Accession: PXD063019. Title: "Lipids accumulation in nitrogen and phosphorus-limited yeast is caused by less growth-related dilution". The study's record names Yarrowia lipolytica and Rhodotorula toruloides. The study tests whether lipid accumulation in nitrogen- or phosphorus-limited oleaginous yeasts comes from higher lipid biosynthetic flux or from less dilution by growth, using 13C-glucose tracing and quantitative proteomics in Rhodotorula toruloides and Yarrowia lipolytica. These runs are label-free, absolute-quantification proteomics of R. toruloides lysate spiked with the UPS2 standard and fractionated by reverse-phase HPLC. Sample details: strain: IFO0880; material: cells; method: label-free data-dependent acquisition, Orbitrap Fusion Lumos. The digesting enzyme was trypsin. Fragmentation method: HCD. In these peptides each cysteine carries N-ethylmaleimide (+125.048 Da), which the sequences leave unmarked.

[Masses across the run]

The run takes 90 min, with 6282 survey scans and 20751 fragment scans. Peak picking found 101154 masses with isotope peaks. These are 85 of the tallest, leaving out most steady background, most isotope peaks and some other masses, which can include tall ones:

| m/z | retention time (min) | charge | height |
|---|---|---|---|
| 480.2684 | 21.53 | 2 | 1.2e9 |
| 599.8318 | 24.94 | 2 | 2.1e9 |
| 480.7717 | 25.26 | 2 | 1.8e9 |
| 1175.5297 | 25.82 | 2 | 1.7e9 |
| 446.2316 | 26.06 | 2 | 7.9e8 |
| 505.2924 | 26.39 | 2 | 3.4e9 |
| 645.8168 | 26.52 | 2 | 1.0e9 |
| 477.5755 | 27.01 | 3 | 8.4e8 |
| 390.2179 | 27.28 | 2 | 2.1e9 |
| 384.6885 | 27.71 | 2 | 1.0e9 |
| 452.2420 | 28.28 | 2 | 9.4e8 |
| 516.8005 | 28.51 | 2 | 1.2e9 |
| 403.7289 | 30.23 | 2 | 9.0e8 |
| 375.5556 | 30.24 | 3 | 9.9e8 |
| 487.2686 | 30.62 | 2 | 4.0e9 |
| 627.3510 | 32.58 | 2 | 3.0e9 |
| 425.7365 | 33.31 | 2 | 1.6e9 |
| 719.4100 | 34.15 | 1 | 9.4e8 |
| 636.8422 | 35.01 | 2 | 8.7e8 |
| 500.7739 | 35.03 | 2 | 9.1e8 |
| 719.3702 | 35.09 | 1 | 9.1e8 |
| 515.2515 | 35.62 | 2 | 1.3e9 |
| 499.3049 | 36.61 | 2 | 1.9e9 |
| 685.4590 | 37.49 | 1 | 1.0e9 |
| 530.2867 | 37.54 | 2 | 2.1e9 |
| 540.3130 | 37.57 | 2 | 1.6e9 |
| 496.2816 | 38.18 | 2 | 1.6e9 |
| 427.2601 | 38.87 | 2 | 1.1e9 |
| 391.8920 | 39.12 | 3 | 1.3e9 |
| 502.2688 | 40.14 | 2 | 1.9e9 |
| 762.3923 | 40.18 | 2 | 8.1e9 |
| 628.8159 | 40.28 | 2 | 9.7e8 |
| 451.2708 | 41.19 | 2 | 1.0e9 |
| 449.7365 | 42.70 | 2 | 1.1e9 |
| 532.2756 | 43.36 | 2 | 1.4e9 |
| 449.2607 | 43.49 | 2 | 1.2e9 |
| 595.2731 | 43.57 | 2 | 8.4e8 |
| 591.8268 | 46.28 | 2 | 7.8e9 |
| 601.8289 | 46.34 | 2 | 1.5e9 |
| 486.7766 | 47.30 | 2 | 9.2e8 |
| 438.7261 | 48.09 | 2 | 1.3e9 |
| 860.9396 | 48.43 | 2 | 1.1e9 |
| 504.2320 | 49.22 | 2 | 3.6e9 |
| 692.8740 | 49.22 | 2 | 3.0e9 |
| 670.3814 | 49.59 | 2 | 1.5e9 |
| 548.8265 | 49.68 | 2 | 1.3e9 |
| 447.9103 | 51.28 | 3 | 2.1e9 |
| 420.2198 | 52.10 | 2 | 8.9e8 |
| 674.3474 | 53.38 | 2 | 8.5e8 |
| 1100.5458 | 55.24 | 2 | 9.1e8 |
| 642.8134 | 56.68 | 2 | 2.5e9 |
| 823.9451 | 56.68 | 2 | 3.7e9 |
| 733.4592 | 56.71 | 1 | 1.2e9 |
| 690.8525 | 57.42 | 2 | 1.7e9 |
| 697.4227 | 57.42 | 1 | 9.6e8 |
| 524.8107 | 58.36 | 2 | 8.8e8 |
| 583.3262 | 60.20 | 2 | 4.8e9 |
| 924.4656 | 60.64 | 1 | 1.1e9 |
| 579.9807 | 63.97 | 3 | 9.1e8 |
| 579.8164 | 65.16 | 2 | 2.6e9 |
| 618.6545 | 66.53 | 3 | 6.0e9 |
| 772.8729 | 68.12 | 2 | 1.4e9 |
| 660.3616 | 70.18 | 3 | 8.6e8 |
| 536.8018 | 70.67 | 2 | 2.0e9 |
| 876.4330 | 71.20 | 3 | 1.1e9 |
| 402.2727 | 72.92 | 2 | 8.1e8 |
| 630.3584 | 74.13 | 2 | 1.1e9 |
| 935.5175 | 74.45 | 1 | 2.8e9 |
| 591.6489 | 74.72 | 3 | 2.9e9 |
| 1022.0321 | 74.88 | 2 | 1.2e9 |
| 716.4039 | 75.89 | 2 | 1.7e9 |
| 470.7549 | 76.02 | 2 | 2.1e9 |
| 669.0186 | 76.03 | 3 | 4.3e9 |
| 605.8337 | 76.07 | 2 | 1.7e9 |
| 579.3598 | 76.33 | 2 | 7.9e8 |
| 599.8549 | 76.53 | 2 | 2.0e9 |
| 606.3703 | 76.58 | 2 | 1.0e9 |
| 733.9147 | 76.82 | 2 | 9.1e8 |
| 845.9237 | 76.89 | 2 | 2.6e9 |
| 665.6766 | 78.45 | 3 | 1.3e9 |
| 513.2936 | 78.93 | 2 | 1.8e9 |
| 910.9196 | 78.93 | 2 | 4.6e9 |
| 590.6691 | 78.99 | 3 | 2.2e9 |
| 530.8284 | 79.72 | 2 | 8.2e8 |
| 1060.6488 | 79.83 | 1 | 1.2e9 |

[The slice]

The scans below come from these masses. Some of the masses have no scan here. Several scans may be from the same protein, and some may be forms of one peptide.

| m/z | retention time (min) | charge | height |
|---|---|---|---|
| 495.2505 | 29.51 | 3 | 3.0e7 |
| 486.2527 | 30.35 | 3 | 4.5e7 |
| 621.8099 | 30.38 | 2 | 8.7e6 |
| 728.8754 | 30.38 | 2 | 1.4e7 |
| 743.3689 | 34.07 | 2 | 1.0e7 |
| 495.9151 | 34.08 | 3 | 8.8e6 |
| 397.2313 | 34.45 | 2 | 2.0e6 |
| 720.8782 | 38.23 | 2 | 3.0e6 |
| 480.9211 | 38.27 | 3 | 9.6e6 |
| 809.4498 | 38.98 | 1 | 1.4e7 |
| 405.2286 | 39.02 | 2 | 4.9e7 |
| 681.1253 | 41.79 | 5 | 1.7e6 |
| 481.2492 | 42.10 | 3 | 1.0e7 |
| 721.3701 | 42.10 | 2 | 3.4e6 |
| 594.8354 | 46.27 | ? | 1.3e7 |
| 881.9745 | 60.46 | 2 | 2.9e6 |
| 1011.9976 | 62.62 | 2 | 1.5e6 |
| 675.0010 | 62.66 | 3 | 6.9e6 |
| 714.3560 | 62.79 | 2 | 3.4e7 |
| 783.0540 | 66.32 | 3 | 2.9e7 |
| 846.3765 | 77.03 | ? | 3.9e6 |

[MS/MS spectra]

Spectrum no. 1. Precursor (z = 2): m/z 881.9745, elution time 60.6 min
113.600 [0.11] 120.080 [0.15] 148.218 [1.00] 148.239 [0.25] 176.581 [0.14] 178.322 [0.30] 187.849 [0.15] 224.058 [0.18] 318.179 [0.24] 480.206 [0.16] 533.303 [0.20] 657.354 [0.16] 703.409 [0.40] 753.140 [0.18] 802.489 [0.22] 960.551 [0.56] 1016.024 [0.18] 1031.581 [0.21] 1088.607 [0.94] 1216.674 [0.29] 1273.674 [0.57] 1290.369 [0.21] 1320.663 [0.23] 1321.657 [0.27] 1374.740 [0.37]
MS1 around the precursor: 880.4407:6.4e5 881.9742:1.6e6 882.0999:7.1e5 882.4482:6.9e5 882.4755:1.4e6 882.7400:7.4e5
What each peak is: 533.303: y5, 703.409: y7, 802.489: y8, 960.551: y10, 1031.581: y11, 1088.607: y12, 1216.674: y13, 1273.674: y14, 1374.740: y15, 318.179: b3, 120.080: imm(F)
Call: AVFATGQGASAVGLTASVR
Match confidence: 99%

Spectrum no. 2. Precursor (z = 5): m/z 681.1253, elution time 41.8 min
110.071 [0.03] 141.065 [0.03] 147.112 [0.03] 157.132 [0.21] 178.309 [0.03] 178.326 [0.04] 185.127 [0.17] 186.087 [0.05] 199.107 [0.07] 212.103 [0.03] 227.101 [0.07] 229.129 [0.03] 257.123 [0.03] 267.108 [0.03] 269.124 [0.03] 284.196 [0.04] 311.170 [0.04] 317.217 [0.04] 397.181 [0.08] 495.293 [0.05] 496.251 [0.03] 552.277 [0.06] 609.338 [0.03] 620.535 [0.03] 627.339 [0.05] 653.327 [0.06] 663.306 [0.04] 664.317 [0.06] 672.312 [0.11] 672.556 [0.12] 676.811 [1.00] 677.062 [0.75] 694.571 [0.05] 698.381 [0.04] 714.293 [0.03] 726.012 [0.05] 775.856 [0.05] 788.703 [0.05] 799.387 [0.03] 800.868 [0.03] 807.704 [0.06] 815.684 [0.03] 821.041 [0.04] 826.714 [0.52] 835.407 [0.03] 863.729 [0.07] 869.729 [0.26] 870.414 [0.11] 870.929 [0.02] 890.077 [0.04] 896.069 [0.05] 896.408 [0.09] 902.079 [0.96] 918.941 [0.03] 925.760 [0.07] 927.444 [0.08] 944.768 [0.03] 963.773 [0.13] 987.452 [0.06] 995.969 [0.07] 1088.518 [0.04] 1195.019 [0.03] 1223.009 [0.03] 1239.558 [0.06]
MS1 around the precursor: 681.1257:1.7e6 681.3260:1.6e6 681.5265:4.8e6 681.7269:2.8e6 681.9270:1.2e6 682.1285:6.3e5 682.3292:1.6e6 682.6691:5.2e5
What each peak is: 147.112: y1, 317.217: y3, 799.387: y14^2, 870.414: y16^2, 927.444: y17^2, 995.969: y18^2, 664.317: y18^3, 1088.518: y20^2, 726.012: y20^3, 788.703: y22^3, 807.704: y23^3, 1239.558: y24^2, 826.714: y24^3, 869.729: y25^3, 902.079: y26^3, 925.760: y27^3, 944.768: y28^3, 963.773: y29^3, 987.452: y30^3, 185.127: b2, 284.196: b3, 627.339: b8, 698.381: b9, 918.941: y17-17^2, 495.293: b6-18, 609.338: b8-18, 157.132: a2, 186.087: internal GQ, 199.107: internal PE-28, 227.101: internal PE, 257.123: internal NAA, 110.071: imm(H)
Call: ALVGTAGGAPEGGGMGQHNAATQHGGREEWAEGIK
Match confidence: 99%

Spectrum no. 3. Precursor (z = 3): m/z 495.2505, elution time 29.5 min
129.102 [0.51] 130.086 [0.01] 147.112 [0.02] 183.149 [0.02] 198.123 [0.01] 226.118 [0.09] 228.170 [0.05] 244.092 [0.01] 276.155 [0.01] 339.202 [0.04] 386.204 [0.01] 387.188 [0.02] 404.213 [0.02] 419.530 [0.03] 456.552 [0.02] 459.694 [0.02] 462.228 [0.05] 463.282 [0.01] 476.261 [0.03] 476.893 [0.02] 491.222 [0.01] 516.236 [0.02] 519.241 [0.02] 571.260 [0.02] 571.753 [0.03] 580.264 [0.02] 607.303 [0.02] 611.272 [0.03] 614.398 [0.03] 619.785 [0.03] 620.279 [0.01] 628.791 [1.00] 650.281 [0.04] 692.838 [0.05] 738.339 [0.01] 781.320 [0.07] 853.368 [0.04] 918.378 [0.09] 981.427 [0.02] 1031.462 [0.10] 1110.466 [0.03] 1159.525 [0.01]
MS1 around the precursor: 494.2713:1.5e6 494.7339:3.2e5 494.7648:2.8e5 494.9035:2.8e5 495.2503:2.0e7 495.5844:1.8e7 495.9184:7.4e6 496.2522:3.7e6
What each peak is: 147.112: y1, 276.155: y2, 404.213: y3, 519.241: y4, 650.281: y5, 781.320: y6, 918.378: y7, 459.694: y7^2, 1031.462: y8, 516.236: y8^2, 1159.525: y9, 580.264: y9^2, 628.791: y10^2, 419.530: y10^3, 692.838: y11^2, 462.228: y11^3, 228.170: b2, 129.102: y1-18, 130.086: y1-17, 386.204: y3-18, 387.188: y3-17, 571.260: y9-18^2, 571.753: y9-17^2, 619.785: y10-18^2, 620.279: y10-17^2, 198.123: internal PQ-28, 226.118: internal PQ, 244.092: internal DQ, 339.202: internal PQL, 476.261: internal PQLH, 607.303: internal PQLHM, 738.339: internal PQLHMM
Call: VKPQLHMMDQEK
Match confidence: 99%

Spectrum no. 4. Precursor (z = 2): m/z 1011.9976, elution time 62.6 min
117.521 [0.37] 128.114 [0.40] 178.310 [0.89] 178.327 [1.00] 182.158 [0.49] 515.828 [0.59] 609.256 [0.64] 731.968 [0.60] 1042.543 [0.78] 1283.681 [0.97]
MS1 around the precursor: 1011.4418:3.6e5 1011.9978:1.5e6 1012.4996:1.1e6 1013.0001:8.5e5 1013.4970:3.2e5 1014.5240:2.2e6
What each peak is: 1042.543: y10, 1283.681: y13, 609.256: b6
Call: HEAAEAMGAIGSEEALPALR
Match confidence: 60%
Competing matches: other - 40%

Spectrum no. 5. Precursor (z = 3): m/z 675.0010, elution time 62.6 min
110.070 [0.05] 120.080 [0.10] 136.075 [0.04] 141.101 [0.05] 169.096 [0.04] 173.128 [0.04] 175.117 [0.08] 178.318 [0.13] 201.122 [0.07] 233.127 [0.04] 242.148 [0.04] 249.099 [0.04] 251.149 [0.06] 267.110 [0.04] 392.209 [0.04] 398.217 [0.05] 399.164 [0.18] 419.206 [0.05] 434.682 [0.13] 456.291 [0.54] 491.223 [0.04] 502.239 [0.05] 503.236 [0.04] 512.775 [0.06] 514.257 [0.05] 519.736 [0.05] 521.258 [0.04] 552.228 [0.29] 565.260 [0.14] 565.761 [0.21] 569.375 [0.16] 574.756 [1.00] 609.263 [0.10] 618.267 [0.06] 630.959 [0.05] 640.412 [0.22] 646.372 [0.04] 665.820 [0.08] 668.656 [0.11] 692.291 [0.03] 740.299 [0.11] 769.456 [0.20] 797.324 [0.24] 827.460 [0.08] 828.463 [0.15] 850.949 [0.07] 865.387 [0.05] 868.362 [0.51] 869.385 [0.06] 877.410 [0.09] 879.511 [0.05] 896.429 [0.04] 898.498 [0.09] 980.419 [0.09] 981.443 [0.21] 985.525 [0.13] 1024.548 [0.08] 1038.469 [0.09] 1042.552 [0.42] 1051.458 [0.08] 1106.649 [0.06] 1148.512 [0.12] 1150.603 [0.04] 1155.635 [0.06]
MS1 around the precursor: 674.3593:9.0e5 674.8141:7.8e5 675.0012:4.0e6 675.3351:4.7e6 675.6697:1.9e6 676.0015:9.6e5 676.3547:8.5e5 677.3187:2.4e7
What each peak is: 175.117: y1, 456.291: y4, 569.375: y5, 640.412: y6, 769.456: y7, 898.498: y8, 985.525: y9, 1042.552: y10, 1155.635: y11, 267.110: b2, 609.263: b6, 740.299: b7, 797.324: b8, 399.164: b8^2, 868.362: b9, 434.682: b9^2, 981.443: b10, 491.223: b10^2, 1038.469: b11, 519.736: b11^2, 692.291: b14^2, 1024.548: y10-18, 512.775: y10-18^2, 249.099: b2-18, 141.101: internal PA-28, 169.096: internal PA, 242.148: internal GAI, 110.070: imm(H)
Call: HEAAEAMGAIGSEEALPALR
Match confidence: 99%

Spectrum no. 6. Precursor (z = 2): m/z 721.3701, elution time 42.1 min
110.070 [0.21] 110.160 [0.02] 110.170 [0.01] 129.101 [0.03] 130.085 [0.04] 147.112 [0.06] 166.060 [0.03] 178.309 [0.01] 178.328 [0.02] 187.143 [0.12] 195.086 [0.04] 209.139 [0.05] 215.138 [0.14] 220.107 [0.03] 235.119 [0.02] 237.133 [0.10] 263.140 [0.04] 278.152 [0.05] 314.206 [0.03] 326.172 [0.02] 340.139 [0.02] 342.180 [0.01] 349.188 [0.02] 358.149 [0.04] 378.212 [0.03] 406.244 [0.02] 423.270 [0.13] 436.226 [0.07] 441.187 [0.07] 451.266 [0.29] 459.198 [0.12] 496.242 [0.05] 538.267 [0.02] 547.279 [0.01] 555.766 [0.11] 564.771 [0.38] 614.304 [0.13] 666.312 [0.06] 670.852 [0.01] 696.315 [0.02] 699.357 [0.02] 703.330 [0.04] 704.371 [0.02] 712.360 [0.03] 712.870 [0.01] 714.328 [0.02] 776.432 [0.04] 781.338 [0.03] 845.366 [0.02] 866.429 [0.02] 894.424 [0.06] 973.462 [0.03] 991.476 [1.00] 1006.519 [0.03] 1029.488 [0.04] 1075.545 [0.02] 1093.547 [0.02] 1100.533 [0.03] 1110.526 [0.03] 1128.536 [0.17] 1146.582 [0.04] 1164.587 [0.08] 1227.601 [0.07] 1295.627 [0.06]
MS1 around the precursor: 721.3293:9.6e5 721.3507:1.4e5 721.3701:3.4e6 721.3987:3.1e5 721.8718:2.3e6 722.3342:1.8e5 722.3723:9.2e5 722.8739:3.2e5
What each peak is: 147.112: y1, 278.152: y2, 349.188: y3, 436.226: y4, 666.312: y6, 781.338: y7, 894.424: y8, 991.476: y9, 496.242: y9^2, 1128.536: y10, 564.771: y10^2, 1227.601: y11, 614.304: y11^2, 670.852: y12^2, 215.138: b2, 314.206: b3, 451.266: b4, 776.432: b7, 1006.519: b9, 1093.547: b10, 547.279: b10^2, 1164.587: b11, 1295.627: b12, 129.101: y1-18, 130.085: y1-17, 973.462: y9-18, 1110.526: y10-18, 555.766: y10-18^2, 1075.545: b10-18, 1146.582: b11-18, 187.143: a2, 423.270: a4, 712.360: precursor-18^2, 209.139: internal VH-28, 235.119: internal HP, 237.133: internal VH, 326.172: internal PLN(deam), 110.070: imm(H)
Call: TIVHPLN(deam)TESAMK
Match confidence: 99%

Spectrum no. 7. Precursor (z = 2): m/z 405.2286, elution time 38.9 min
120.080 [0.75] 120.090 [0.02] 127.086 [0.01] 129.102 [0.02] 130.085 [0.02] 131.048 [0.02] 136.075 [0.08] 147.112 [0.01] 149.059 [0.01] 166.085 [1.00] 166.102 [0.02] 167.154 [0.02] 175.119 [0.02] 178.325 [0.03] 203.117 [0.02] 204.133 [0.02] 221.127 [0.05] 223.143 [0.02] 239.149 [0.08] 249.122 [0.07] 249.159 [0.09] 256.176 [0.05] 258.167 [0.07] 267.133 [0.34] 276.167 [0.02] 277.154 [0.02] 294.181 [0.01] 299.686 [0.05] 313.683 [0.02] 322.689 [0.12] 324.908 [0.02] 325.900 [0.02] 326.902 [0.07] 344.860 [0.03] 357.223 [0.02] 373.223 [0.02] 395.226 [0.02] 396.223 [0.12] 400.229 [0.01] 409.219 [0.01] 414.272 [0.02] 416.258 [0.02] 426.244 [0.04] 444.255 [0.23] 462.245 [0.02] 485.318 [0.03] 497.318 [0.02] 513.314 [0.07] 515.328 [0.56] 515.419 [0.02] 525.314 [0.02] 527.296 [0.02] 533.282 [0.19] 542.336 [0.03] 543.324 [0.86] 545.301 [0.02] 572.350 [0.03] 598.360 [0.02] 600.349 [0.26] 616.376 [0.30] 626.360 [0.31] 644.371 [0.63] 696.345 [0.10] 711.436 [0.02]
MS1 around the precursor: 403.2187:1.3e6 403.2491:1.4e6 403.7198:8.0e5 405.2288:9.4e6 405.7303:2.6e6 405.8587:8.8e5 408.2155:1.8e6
What each peak is: 166.085: y1, 267.133: y2, 256.176: b2, 357.223: b3, 444.255: b4, 543.324: b5, 644.371: b6, 322.689: b6^2, 249.122: y2-18, 239.149: b2-17, 426.244: b4-18, 525.314: b5-18, 626.360: b6-18, 313.683: b6-18^2, 416.258: a4, 515.328: a5, 616.376: a6, 396.223: precursor-18^2, 120.080: imm(F)
Call: VRTSVTF
Match confidence: 95%

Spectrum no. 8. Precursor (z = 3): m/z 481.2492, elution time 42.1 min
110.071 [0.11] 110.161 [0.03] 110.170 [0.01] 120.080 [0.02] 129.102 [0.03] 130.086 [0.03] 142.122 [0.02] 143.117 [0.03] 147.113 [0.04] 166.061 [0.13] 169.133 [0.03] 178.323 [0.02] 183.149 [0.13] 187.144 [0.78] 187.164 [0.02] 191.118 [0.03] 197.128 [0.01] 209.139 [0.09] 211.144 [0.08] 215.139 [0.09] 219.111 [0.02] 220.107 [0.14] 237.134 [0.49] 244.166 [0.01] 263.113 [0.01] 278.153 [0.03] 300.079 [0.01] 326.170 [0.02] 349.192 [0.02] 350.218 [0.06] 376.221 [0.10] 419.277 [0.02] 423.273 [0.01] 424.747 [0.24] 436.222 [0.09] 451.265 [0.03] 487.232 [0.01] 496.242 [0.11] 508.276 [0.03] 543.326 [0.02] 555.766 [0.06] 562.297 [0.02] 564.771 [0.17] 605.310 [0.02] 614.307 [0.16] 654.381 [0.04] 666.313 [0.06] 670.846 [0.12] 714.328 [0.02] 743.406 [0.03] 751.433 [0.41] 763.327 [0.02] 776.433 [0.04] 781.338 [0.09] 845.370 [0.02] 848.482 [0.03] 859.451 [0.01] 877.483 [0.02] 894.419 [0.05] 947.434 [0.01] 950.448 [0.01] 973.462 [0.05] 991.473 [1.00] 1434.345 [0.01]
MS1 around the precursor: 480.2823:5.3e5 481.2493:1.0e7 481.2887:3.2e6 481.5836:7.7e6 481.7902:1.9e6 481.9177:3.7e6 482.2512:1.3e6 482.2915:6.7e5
Same neutral mass as scan 6, at another charge and at about the same time. Shared peaks include scan 6's y6, y7, y8, y9, y9^2, y10^2, y11^2 and y12^2.
What each peak is: 147.113: y1, 278.153: y2, 349.192: y3, 436.222: y4, 666.313: y6, 781.338: y7, 894.419: y8, 991.473: y9, 496.242: y9^2, 564.771: y10^2, 614.307: y11^2, 670.846: y12^2, 215.139: b2, 451.265: b4, 776.433: b7, 877.483: b8, 129.102: y1-18, 130.086: y1-17, 763.327: y7-18, 973.462: y9-18, 487.232: y9-18^2, 555.766: y10-18^2, 197.128: b2-18, 187.144: a2, 423.273: a4, 183.149: internal PL-28, 209.139: internal VH-28, 211.144: internal PL, 237.134: internal VH, 326.170: internal PLN(deam), 350.218: internal IVH, 110.071: imm(H)
Call: TIVHPLN(deam)TESAMK
Match confidence: 99%

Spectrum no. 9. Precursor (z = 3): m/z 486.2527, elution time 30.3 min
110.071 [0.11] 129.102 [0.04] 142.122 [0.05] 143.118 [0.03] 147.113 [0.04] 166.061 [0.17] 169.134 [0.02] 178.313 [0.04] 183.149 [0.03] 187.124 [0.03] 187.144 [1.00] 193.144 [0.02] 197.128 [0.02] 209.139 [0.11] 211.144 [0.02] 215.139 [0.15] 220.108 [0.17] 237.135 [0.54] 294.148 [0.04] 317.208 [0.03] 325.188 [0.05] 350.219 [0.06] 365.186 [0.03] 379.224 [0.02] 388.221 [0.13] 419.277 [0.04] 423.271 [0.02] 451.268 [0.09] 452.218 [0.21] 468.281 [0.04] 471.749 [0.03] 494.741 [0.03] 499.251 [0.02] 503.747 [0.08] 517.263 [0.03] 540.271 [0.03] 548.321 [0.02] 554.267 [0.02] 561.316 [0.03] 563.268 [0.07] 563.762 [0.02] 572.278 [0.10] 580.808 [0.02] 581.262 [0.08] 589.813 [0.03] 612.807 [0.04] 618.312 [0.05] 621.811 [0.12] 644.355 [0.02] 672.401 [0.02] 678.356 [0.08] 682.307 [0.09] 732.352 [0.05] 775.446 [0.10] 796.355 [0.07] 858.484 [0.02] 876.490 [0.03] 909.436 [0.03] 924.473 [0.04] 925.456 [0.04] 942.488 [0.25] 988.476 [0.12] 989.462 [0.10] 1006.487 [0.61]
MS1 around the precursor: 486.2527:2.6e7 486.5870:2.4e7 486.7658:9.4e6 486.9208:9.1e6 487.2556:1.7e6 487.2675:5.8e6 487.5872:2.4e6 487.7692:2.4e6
Relative to scan 8, the neutral mass is about 15.01 Da heavier. The peaks in common include scan 8's b2, b4 and y1. Shifted by that mass, divided by the ion's charge: that scan's y7 to 796.355, y8 to 909.436, y9 to 1006.487, y9^2 to 503.747, y10^2 to 572.278.
What each peak is: 147.113: y1, 294.148: y2, 365.186: y3, 452.218: y4, 581.262: y5, 682.307: y6, 796.355: y7, 909.436: y8, 1006.487: y9, 503.747: y9^2, 572.278: y10^2, 621.811: y11^2, 678.356: y12^2, 215.139: b2, 451.268: b4, 548.321: b5, 775.446: b7, 876.490: b8, 129.102: y1-18, 388.221: y4-64, 517.263: y5-64, 618.312: y6-64, 732.352: y7-64, 942.488: y9-64, 988.476: y9-18, 989.462: y9-17, 471.749: y9-64^2, 494.741: y9-18^2, 563.268: y10-18^2, 563.762: y10-17^2, 589.813: y11-64^2, 612.807: y11-18^2, 197.128: b2-18, 379.224: b7-18^2, 858.484: b8-18, 187.144: a2, 423.271: a4, 183.149: internal PL-28, 209.139: internal VH-28, 211.144: internal PL, 237.135: internal VH, 325.188: internal PLN, 350.219: internal IVH, 110.071: imm(H)
Call: TIVHPLNTESAM(ox)K
Match confidence: 99%

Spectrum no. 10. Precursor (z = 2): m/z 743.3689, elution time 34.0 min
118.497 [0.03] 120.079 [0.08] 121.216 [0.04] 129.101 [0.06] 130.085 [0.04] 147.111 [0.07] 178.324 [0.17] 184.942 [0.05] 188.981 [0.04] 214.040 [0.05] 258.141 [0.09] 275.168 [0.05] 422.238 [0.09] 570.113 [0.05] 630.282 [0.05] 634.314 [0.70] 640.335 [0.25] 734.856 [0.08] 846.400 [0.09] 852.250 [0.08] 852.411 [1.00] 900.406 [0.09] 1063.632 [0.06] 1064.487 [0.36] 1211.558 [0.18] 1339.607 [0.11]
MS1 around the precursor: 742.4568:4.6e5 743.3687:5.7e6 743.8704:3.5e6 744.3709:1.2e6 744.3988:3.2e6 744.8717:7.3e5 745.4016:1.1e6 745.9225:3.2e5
What each peak is: 147.111: y1, 275.168: y2, 422.238: y3, 634.314: y5, 846.400: y7, 640.335: b6, 852.411: b8, 1064.487: b10, 1211.558: b11, 1339.607: b12, 129.101: y1-18, 130.085: y1-17, 258.141: y2-17, 734.856: precursor-17^2, 120.079: imm(F)
Call: SRAPVEPDPDFQK
Match confidence: 90%

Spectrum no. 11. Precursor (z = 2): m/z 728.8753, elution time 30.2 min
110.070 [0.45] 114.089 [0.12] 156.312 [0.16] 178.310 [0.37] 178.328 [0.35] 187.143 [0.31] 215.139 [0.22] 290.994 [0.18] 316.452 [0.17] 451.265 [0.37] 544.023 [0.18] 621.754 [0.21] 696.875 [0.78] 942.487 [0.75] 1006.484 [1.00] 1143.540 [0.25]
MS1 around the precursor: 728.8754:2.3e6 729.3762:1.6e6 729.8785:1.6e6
Same neutral mass as scan 9, in a different charge state and at about the same time. Shared peaks include scan 9's b2, b4 and y9.
What each peak is: 1006.484: y9, 1143.540: y10, 215.139: b2, 451.265: b4, 942.487: y9-64, 187.143: a2, 696.875: precursor-64^2, 110.070: imm(H)
Call: TIVHPLNTESAM(ox)K
Match confidence: 90%

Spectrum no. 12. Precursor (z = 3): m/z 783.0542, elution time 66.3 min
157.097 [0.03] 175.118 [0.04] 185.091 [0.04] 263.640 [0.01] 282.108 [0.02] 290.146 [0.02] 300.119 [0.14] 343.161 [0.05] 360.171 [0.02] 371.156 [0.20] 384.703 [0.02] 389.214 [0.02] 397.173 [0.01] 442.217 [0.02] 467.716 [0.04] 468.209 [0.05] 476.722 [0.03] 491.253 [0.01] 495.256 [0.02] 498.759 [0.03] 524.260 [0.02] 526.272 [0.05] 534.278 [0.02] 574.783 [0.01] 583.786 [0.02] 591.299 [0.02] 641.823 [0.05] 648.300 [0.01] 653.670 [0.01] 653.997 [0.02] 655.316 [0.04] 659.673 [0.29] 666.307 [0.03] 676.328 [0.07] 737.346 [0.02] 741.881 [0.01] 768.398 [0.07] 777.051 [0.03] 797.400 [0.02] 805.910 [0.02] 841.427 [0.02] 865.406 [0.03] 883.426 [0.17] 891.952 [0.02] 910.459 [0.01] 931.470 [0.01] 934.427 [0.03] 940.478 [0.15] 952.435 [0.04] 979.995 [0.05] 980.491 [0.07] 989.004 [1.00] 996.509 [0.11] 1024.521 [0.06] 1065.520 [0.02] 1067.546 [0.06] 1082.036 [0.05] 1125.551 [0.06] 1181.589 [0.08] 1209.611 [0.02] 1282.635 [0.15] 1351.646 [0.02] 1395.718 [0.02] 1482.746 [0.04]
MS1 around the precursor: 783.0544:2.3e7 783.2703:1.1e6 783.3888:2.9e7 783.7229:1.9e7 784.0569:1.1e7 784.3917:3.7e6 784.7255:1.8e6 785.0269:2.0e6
What each peak is: 175.118: y1, 290.146: y2, 389.214: y3, 526.272: y4, 263.640: y4^2, 655.316: y5, 768.398: y6, 384.703: y6^2, 883.426: y7, 442.217: y7^2, 996.509: y8, 498.759: y8^2, 1067.546: y9, 534.278: y9^2, 1181.589: y10, 591.299: y10^2, 1282.635: y11, 641.823: y11^2, 1395.718: y12, 1482.746: y13, 741.881: y13^2, 805.910: y14^2, 841.427: y15^2, 891.952: y16^2, 940.478: y17^2, 989.004: y18^2, 1024.521: y19^2, 1082.036: y20^2, 1125.551: y21^2, 185.091: b2, 300.119: b3, 371.156: b4, 468.209: b5, 666.307: b7, 737.346: b8, 865.406: b9, 952.435: b10, 1065.520: b11, 1351.646: b14, 797.400: y14-17^2, 931.470: y17-18^2, 980.491: y18-17^2, 282.108: b3-18, 648.300: b7-18, 934.427: b10-18, 157.097: a2, 343.161: a4, 777.051: precursor-18^3, 495.256: internal PPTAQ
Call: PSDAPPTAQSITNAIDLEHVDR
Match confidence: 99%

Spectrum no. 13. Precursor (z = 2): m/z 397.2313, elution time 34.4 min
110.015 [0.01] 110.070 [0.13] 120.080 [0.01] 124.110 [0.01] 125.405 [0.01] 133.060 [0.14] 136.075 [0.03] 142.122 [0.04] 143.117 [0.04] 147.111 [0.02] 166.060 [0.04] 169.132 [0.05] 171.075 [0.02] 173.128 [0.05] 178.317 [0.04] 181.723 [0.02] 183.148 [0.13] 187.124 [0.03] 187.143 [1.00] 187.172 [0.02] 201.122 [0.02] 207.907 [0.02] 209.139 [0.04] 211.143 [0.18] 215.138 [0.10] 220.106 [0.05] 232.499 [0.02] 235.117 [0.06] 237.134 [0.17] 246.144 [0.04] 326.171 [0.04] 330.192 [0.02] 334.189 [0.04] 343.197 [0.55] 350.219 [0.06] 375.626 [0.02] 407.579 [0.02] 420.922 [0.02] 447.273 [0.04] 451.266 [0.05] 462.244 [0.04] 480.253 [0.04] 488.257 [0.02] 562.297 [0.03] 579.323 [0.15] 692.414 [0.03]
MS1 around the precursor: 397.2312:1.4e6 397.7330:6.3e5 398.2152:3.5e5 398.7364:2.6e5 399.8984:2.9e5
Against scan 6, this peptide measures about 648.28 Da lighter. The peaks in common include scan 6's b2 and b4. Shifted by that mass: that scan's y7 to 133.060 (y1 here), y8 to 246.144 (y2 here), y9 to 343.197 (y3 here), y10 to 480.253 (y4 here), y11 to 579.323 (y5 here).
What each peak is: 133.060: y1, 246.144: y2, 343.197: y3, 480.253: y4, 579.323: y5, 692.414: y6, 215.138: b2, 451.266: b4, 326.171: y3-17, 462.244: y4-18, 562.297: y5-17, 187.143: a2, 183.148: internal PL-28, 209.139: internal VH-28, 211.143: internal PL, 235.117: internal HP, 237.134: internal VH, 350.219: internal IVH, 110.070: imm(H)
Call: TIVHPLN
Match confidence: 99%

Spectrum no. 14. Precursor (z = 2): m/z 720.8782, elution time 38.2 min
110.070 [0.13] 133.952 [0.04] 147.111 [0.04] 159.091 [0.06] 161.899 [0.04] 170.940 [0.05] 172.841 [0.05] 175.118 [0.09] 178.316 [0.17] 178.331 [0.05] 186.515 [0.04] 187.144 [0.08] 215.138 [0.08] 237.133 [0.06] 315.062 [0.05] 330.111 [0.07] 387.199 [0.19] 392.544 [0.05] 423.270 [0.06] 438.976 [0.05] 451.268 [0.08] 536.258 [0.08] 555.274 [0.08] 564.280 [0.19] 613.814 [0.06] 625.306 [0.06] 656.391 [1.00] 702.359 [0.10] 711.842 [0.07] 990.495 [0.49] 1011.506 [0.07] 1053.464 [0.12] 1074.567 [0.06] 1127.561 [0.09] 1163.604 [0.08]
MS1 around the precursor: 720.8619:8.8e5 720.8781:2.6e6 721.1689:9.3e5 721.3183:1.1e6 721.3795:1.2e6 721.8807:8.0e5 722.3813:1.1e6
Compared with scan 6, this peptide measures about 0.98 Da lighter. The peaks in common include scan 6's b2, b4 and y1. Moved by the same mass, divided by the ion's charge: that scan's b11 to 1163.604, y9 to 990.495, y10 to 1127.561, y10^2 to 564.280, y11^2 to 613.814.
What each peak is: 147.111: y1, 990.495: y9, 1127.561: y10, 564.280: y10^2, 613.814: y11^2, 215.138: b2, 451.268: b4, 1163.604: b11, 555.274: y10-18^2, 1074.567: b10-18, 187.144: a2, 423.270: a4, 110.070: imm(H)
Call: TIVHPLNTESAMK
Match confidence: 90%

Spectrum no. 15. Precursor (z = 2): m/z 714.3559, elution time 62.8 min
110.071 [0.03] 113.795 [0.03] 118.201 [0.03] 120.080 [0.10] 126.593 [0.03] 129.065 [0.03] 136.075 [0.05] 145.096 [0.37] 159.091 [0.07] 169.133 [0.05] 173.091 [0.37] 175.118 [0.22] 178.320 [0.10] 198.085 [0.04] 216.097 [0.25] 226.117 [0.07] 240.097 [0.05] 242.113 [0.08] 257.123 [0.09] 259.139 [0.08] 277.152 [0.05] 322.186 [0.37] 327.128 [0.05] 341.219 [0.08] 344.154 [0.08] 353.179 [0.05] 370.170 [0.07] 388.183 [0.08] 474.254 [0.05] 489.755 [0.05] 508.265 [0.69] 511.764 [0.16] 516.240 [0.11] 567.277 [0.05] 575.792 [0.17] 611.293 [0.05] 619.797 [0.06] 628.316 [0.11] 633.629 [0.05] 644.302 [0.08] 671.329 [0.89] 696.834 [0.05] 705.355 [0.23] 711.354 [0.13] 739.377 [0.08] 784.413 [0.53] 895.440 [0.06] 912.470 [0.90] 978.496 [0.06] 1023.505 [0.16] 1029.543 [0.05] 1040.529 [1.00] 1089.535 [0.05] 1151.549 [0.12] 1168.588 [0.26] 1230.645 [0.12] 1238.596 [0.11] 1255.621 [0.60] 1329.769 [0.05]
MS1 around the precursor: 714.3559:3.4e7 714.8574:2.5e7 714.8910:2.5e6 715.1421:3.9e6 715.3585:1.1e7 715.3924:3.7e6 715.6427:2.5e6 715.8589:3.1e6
What each peak is: 175.118: y1, 322.186: y2, 508.265: y3, 671.329: y4, 784.413: y5, 912.470: y6, 1040.529: y7, 1168.588: y8, 1255.621: y9, 628.316: y9^2, 173.091: b2, 388.183: b4, 516.240: b5, 644.302: b6, 895.440: y6-17, 1023.505: y7-17, 1238.596: y9-17, 619.797: y9-17^2, 242.113: b3-18, 370.170: b4-18, 739.377: b7-18, 145.096: a2, 705.355: precursor-18^2, 198.085: internal SQ-18, 216.097: internal SQ, 257.123: internal QQ, 277.152: internal LY, 344.154: internal SQQ, 120.080: imm(F), 136.075: imm(Y), 159.091: imm(W)
Call: TASQQQLYWFR
Match confidence: 99%

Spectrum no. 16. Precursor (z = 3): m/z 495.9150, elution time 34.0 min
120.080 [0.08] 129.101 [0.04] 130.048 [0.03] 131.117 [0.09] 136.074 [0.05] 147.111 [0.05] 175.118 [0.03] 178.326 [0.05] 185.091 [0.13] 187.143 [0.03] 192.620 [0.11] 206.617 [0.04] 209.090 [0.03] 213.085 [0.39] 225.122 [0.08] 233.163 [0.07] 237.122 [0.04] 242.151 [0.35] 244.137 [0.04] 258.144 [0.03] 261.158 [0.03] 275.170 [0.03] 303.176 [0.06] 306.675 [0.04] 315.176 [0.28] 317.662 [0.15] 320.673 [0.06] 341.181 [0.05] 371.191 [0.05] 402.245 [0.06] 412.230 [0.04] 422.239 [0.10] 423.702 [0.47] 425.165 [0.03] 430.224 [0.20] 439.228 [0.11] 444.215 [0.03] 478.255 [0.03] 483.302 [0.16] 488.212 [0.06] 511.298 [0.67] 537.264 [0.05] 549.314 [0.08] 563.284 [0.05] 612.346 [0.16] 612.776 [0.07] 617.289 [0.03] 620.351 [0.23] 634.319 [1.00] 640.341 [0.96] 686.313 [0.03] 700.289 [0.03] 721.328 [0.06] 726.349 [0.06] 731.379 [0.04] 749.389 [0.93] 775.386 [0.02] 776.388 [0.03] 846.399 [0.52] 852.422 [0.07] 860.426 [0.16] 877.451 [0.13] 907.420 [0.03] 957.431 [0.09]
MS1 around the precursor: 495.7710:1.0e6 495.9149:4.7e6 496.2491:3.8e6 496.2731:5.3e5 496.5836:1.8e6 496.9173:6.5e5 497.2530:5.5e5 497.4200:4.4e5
The same neutral mass as scan 10, at another charge and at about the same time. Recurring here: scan 10's b6, b8, y1, y2, y3, y5 and y7.
What each peak is: 147.111: y1, 275.170: y2, 422.239: y3, 537.264: y4, 634.319: y5, 317.662: y5^2, 846.399: y7, 423.702: y7^2, 244.137: b2, 315.176: b3, 412.230: b4, 206.617: b4^2, 511.298: b5, 640.341: b6, 320.673: b6^2, 852.422: b8, 129.101: y1-18, 258.144: y2-17, 617.289: y5-17, 957.431: y8-18, 483.302: a5, 612.346: a6, 185.091: internal PD-28, 213.085: internal PD, 425.165: internal PDPD, 488.212: internal PDFQ, 700.289: internal PDPDFQ, 120.080: imm(F)
Call: SRAPVEPDPDFQK
Match confidence: 99%

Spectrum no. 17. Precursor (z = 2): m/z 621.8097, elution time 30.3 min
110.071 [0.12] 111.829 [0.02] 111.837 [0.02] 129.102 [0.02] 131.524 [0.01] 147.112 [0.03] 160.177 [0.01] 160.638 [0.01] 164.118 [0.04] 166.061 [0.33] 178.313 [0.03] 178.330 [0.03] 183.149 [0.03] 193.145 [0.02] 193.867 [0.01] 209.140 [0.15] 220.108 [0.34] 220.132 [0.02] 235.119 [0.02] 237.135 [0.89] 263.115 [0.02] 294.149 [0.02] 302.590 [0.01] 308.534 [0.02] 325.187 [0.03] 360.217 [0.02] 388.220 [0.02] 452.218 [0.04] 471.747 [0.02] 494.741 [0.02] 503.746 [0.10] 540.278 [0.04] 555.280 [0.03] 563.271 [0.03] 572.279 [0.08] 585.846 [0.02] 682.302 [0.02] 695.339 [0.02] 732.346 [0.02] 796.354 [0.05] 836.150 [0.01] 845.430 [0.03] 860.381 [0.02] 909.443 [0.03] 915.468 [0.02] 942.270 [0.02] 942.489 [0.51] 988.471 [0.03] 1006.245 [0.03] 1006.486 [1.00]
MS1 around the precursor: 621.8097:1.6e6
Against scan 9, this peptide measures about 214.13 Da lighter. Shared peaks include scan 9's y2, y4, y6, y7, y8, y9, y9^2 and y10^2. Moved by the same mass: scan 9's b4 to 237.135 (b2 here).
What each peak is: 147.112: y1, 294.149: y2, 452.218: y4, 682.302: y6, 796.354: y7, 909.443: y8, 1006.486: y9, 503.746: y9^2, 572.279: y10^2, 237.135: b2, 129.102: y1-18, 388.220: y4-64, 942.489: y9-64, 988.471: y9-18, 471.747: y9-64^2, 494.741: y9-18^2, 540.278: y10-64^2, 563.271: y10-18^2, 209.140: a2, 235.119: internal HP, 325.187: internal PLN, 555.280: internal PLNTE, 110.071: imm(H)
Call: VHPLNTESAM(ox)K
Match confidence: 99%

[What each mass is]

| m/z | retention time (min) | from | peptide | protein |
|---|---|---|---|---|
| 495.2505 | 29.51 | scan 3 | VKPQLHMMDQEK | DNA replication licensing factor MCM2 (A0A0K3CL78) |
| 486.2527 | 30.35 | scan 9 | TIVHPLNTESAM(ox)K | DNA mismatch repair protein MSH5 (A0A511KK81) |
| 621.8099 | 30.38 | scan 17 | VHPLNTESAM(ox)K | DNA mismatch repair protein MSH5 (A0A511KK81) |
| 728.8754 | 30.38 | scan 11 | TIVHPLNTESAM(ox)K | DNA mismatch repair protein MSH5 (A0A511KK81) |
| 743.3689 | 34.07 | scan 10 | SRAPVEPDPDFQK | RHTO0S02e05754g1_1 (A0A061AHU5) |
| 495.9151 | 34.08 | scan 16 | SRAPVEPDPDFQK | RHTO0S02e05754g1_1 (A0A061AHU5) |
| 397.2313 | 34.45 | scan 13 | TIVHPLN | DNA mismatch repair protein MSH5 (A0A511KK81) |
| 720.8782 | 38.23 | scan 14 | TIVHPLNTESAMK | DNA mismatch repair protein MSH5 (A0A511KK81) |
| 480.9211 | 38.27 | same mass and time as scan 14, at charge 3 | TIVHPLNTESAMK | DNA mismatch repair protein MSH5 (A0A511KK81) |
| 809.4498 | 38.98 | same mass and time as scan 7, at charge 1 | VRTSVTF | DNA mismatch repair protein MSH5 (A0A511KK81) |
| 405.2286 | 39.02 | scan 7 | VRTSVTF | DNA mismatch repair protein MSH5 (A0A511KK81) |
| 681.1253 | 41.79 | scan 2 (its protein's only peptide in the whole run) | ALVGTAGGAPEGGGMGQHNAATQHGGREEWAEGIK | BY PROTMAP: gi|472581917|gb|EMS19625.1| cell division control protein Cdc45 [Rhodosporidium toruloides NP11] gi|647394962|emb|CDR36198.1| RHTO0S01e16402g1_1 [Rhodosporidium toruloides] (A0A0K3C5E7) (rests on one peptide) |
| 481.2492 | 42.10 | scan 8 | TIVHPLN(deam)TESAMK | DNA mismatch repair protein MSH5 (A0A511KK81) |
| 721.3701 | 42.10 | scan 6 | TIVHPLN(deam)TESAMK | DNA mismatch repair protein MSH5 (A0A511KK81) |
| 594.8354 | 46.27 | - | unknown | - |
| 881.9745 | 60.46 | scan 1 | AVFATGQGASAVGLTASVR | DNA replication licensing factor MCM2 (A0A0K3CL78) |
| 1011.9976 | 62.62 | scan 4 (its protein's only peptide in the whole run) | HEAAEAMGAIGSEEALPALR (uncertain) | Deoxyhypusine hydroxylase (A0A0K3C5X8), if the peptide is right (rests on one peptide) |
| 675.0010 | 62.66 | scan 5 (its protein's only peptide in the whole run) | HEAAEAMGAIGSEEALPALR | Deoxyhypusine hydroxylase (A0A0K3C5X8) (rests on one peptide) |
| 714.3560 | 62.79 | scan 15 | TASQQQLYWFR | RHTO0S02e05754g1_1 (A0A061AHU5) |
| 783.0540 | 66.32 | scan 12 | PSDAPPTAQSITNAIDLEHVDR | RHTO0S02e05754g1_1 (A0A061AHU5) |
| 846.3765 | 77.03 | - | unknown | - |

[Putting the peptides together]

- Scans 1 and 3: 2 peptides of DNA replication licensing factor MCM2 (FGENESH: predicted gene_10.145, A0A0K3CL78). These scans cover residues 526-544 and 707-718 of its 880 residues.
- Scans 6, 7, 8, 9, 11, 13, 14 and 17: 4 peptides of DNA mismatch repair protein MSH5 (Rt10032_c10g4342, A0A511KK81). These scans cover residues 983-989 and 1019-1031 of its 1099 residues.
- Scans 10, 12, 15 and 16: 3 peptides of RHTO0S02e05754g1_1 (FGENESH: predicted gene_8.310, A0A061AHU5). These scans cover residues 2-23 and 219-242 of its 335 residues.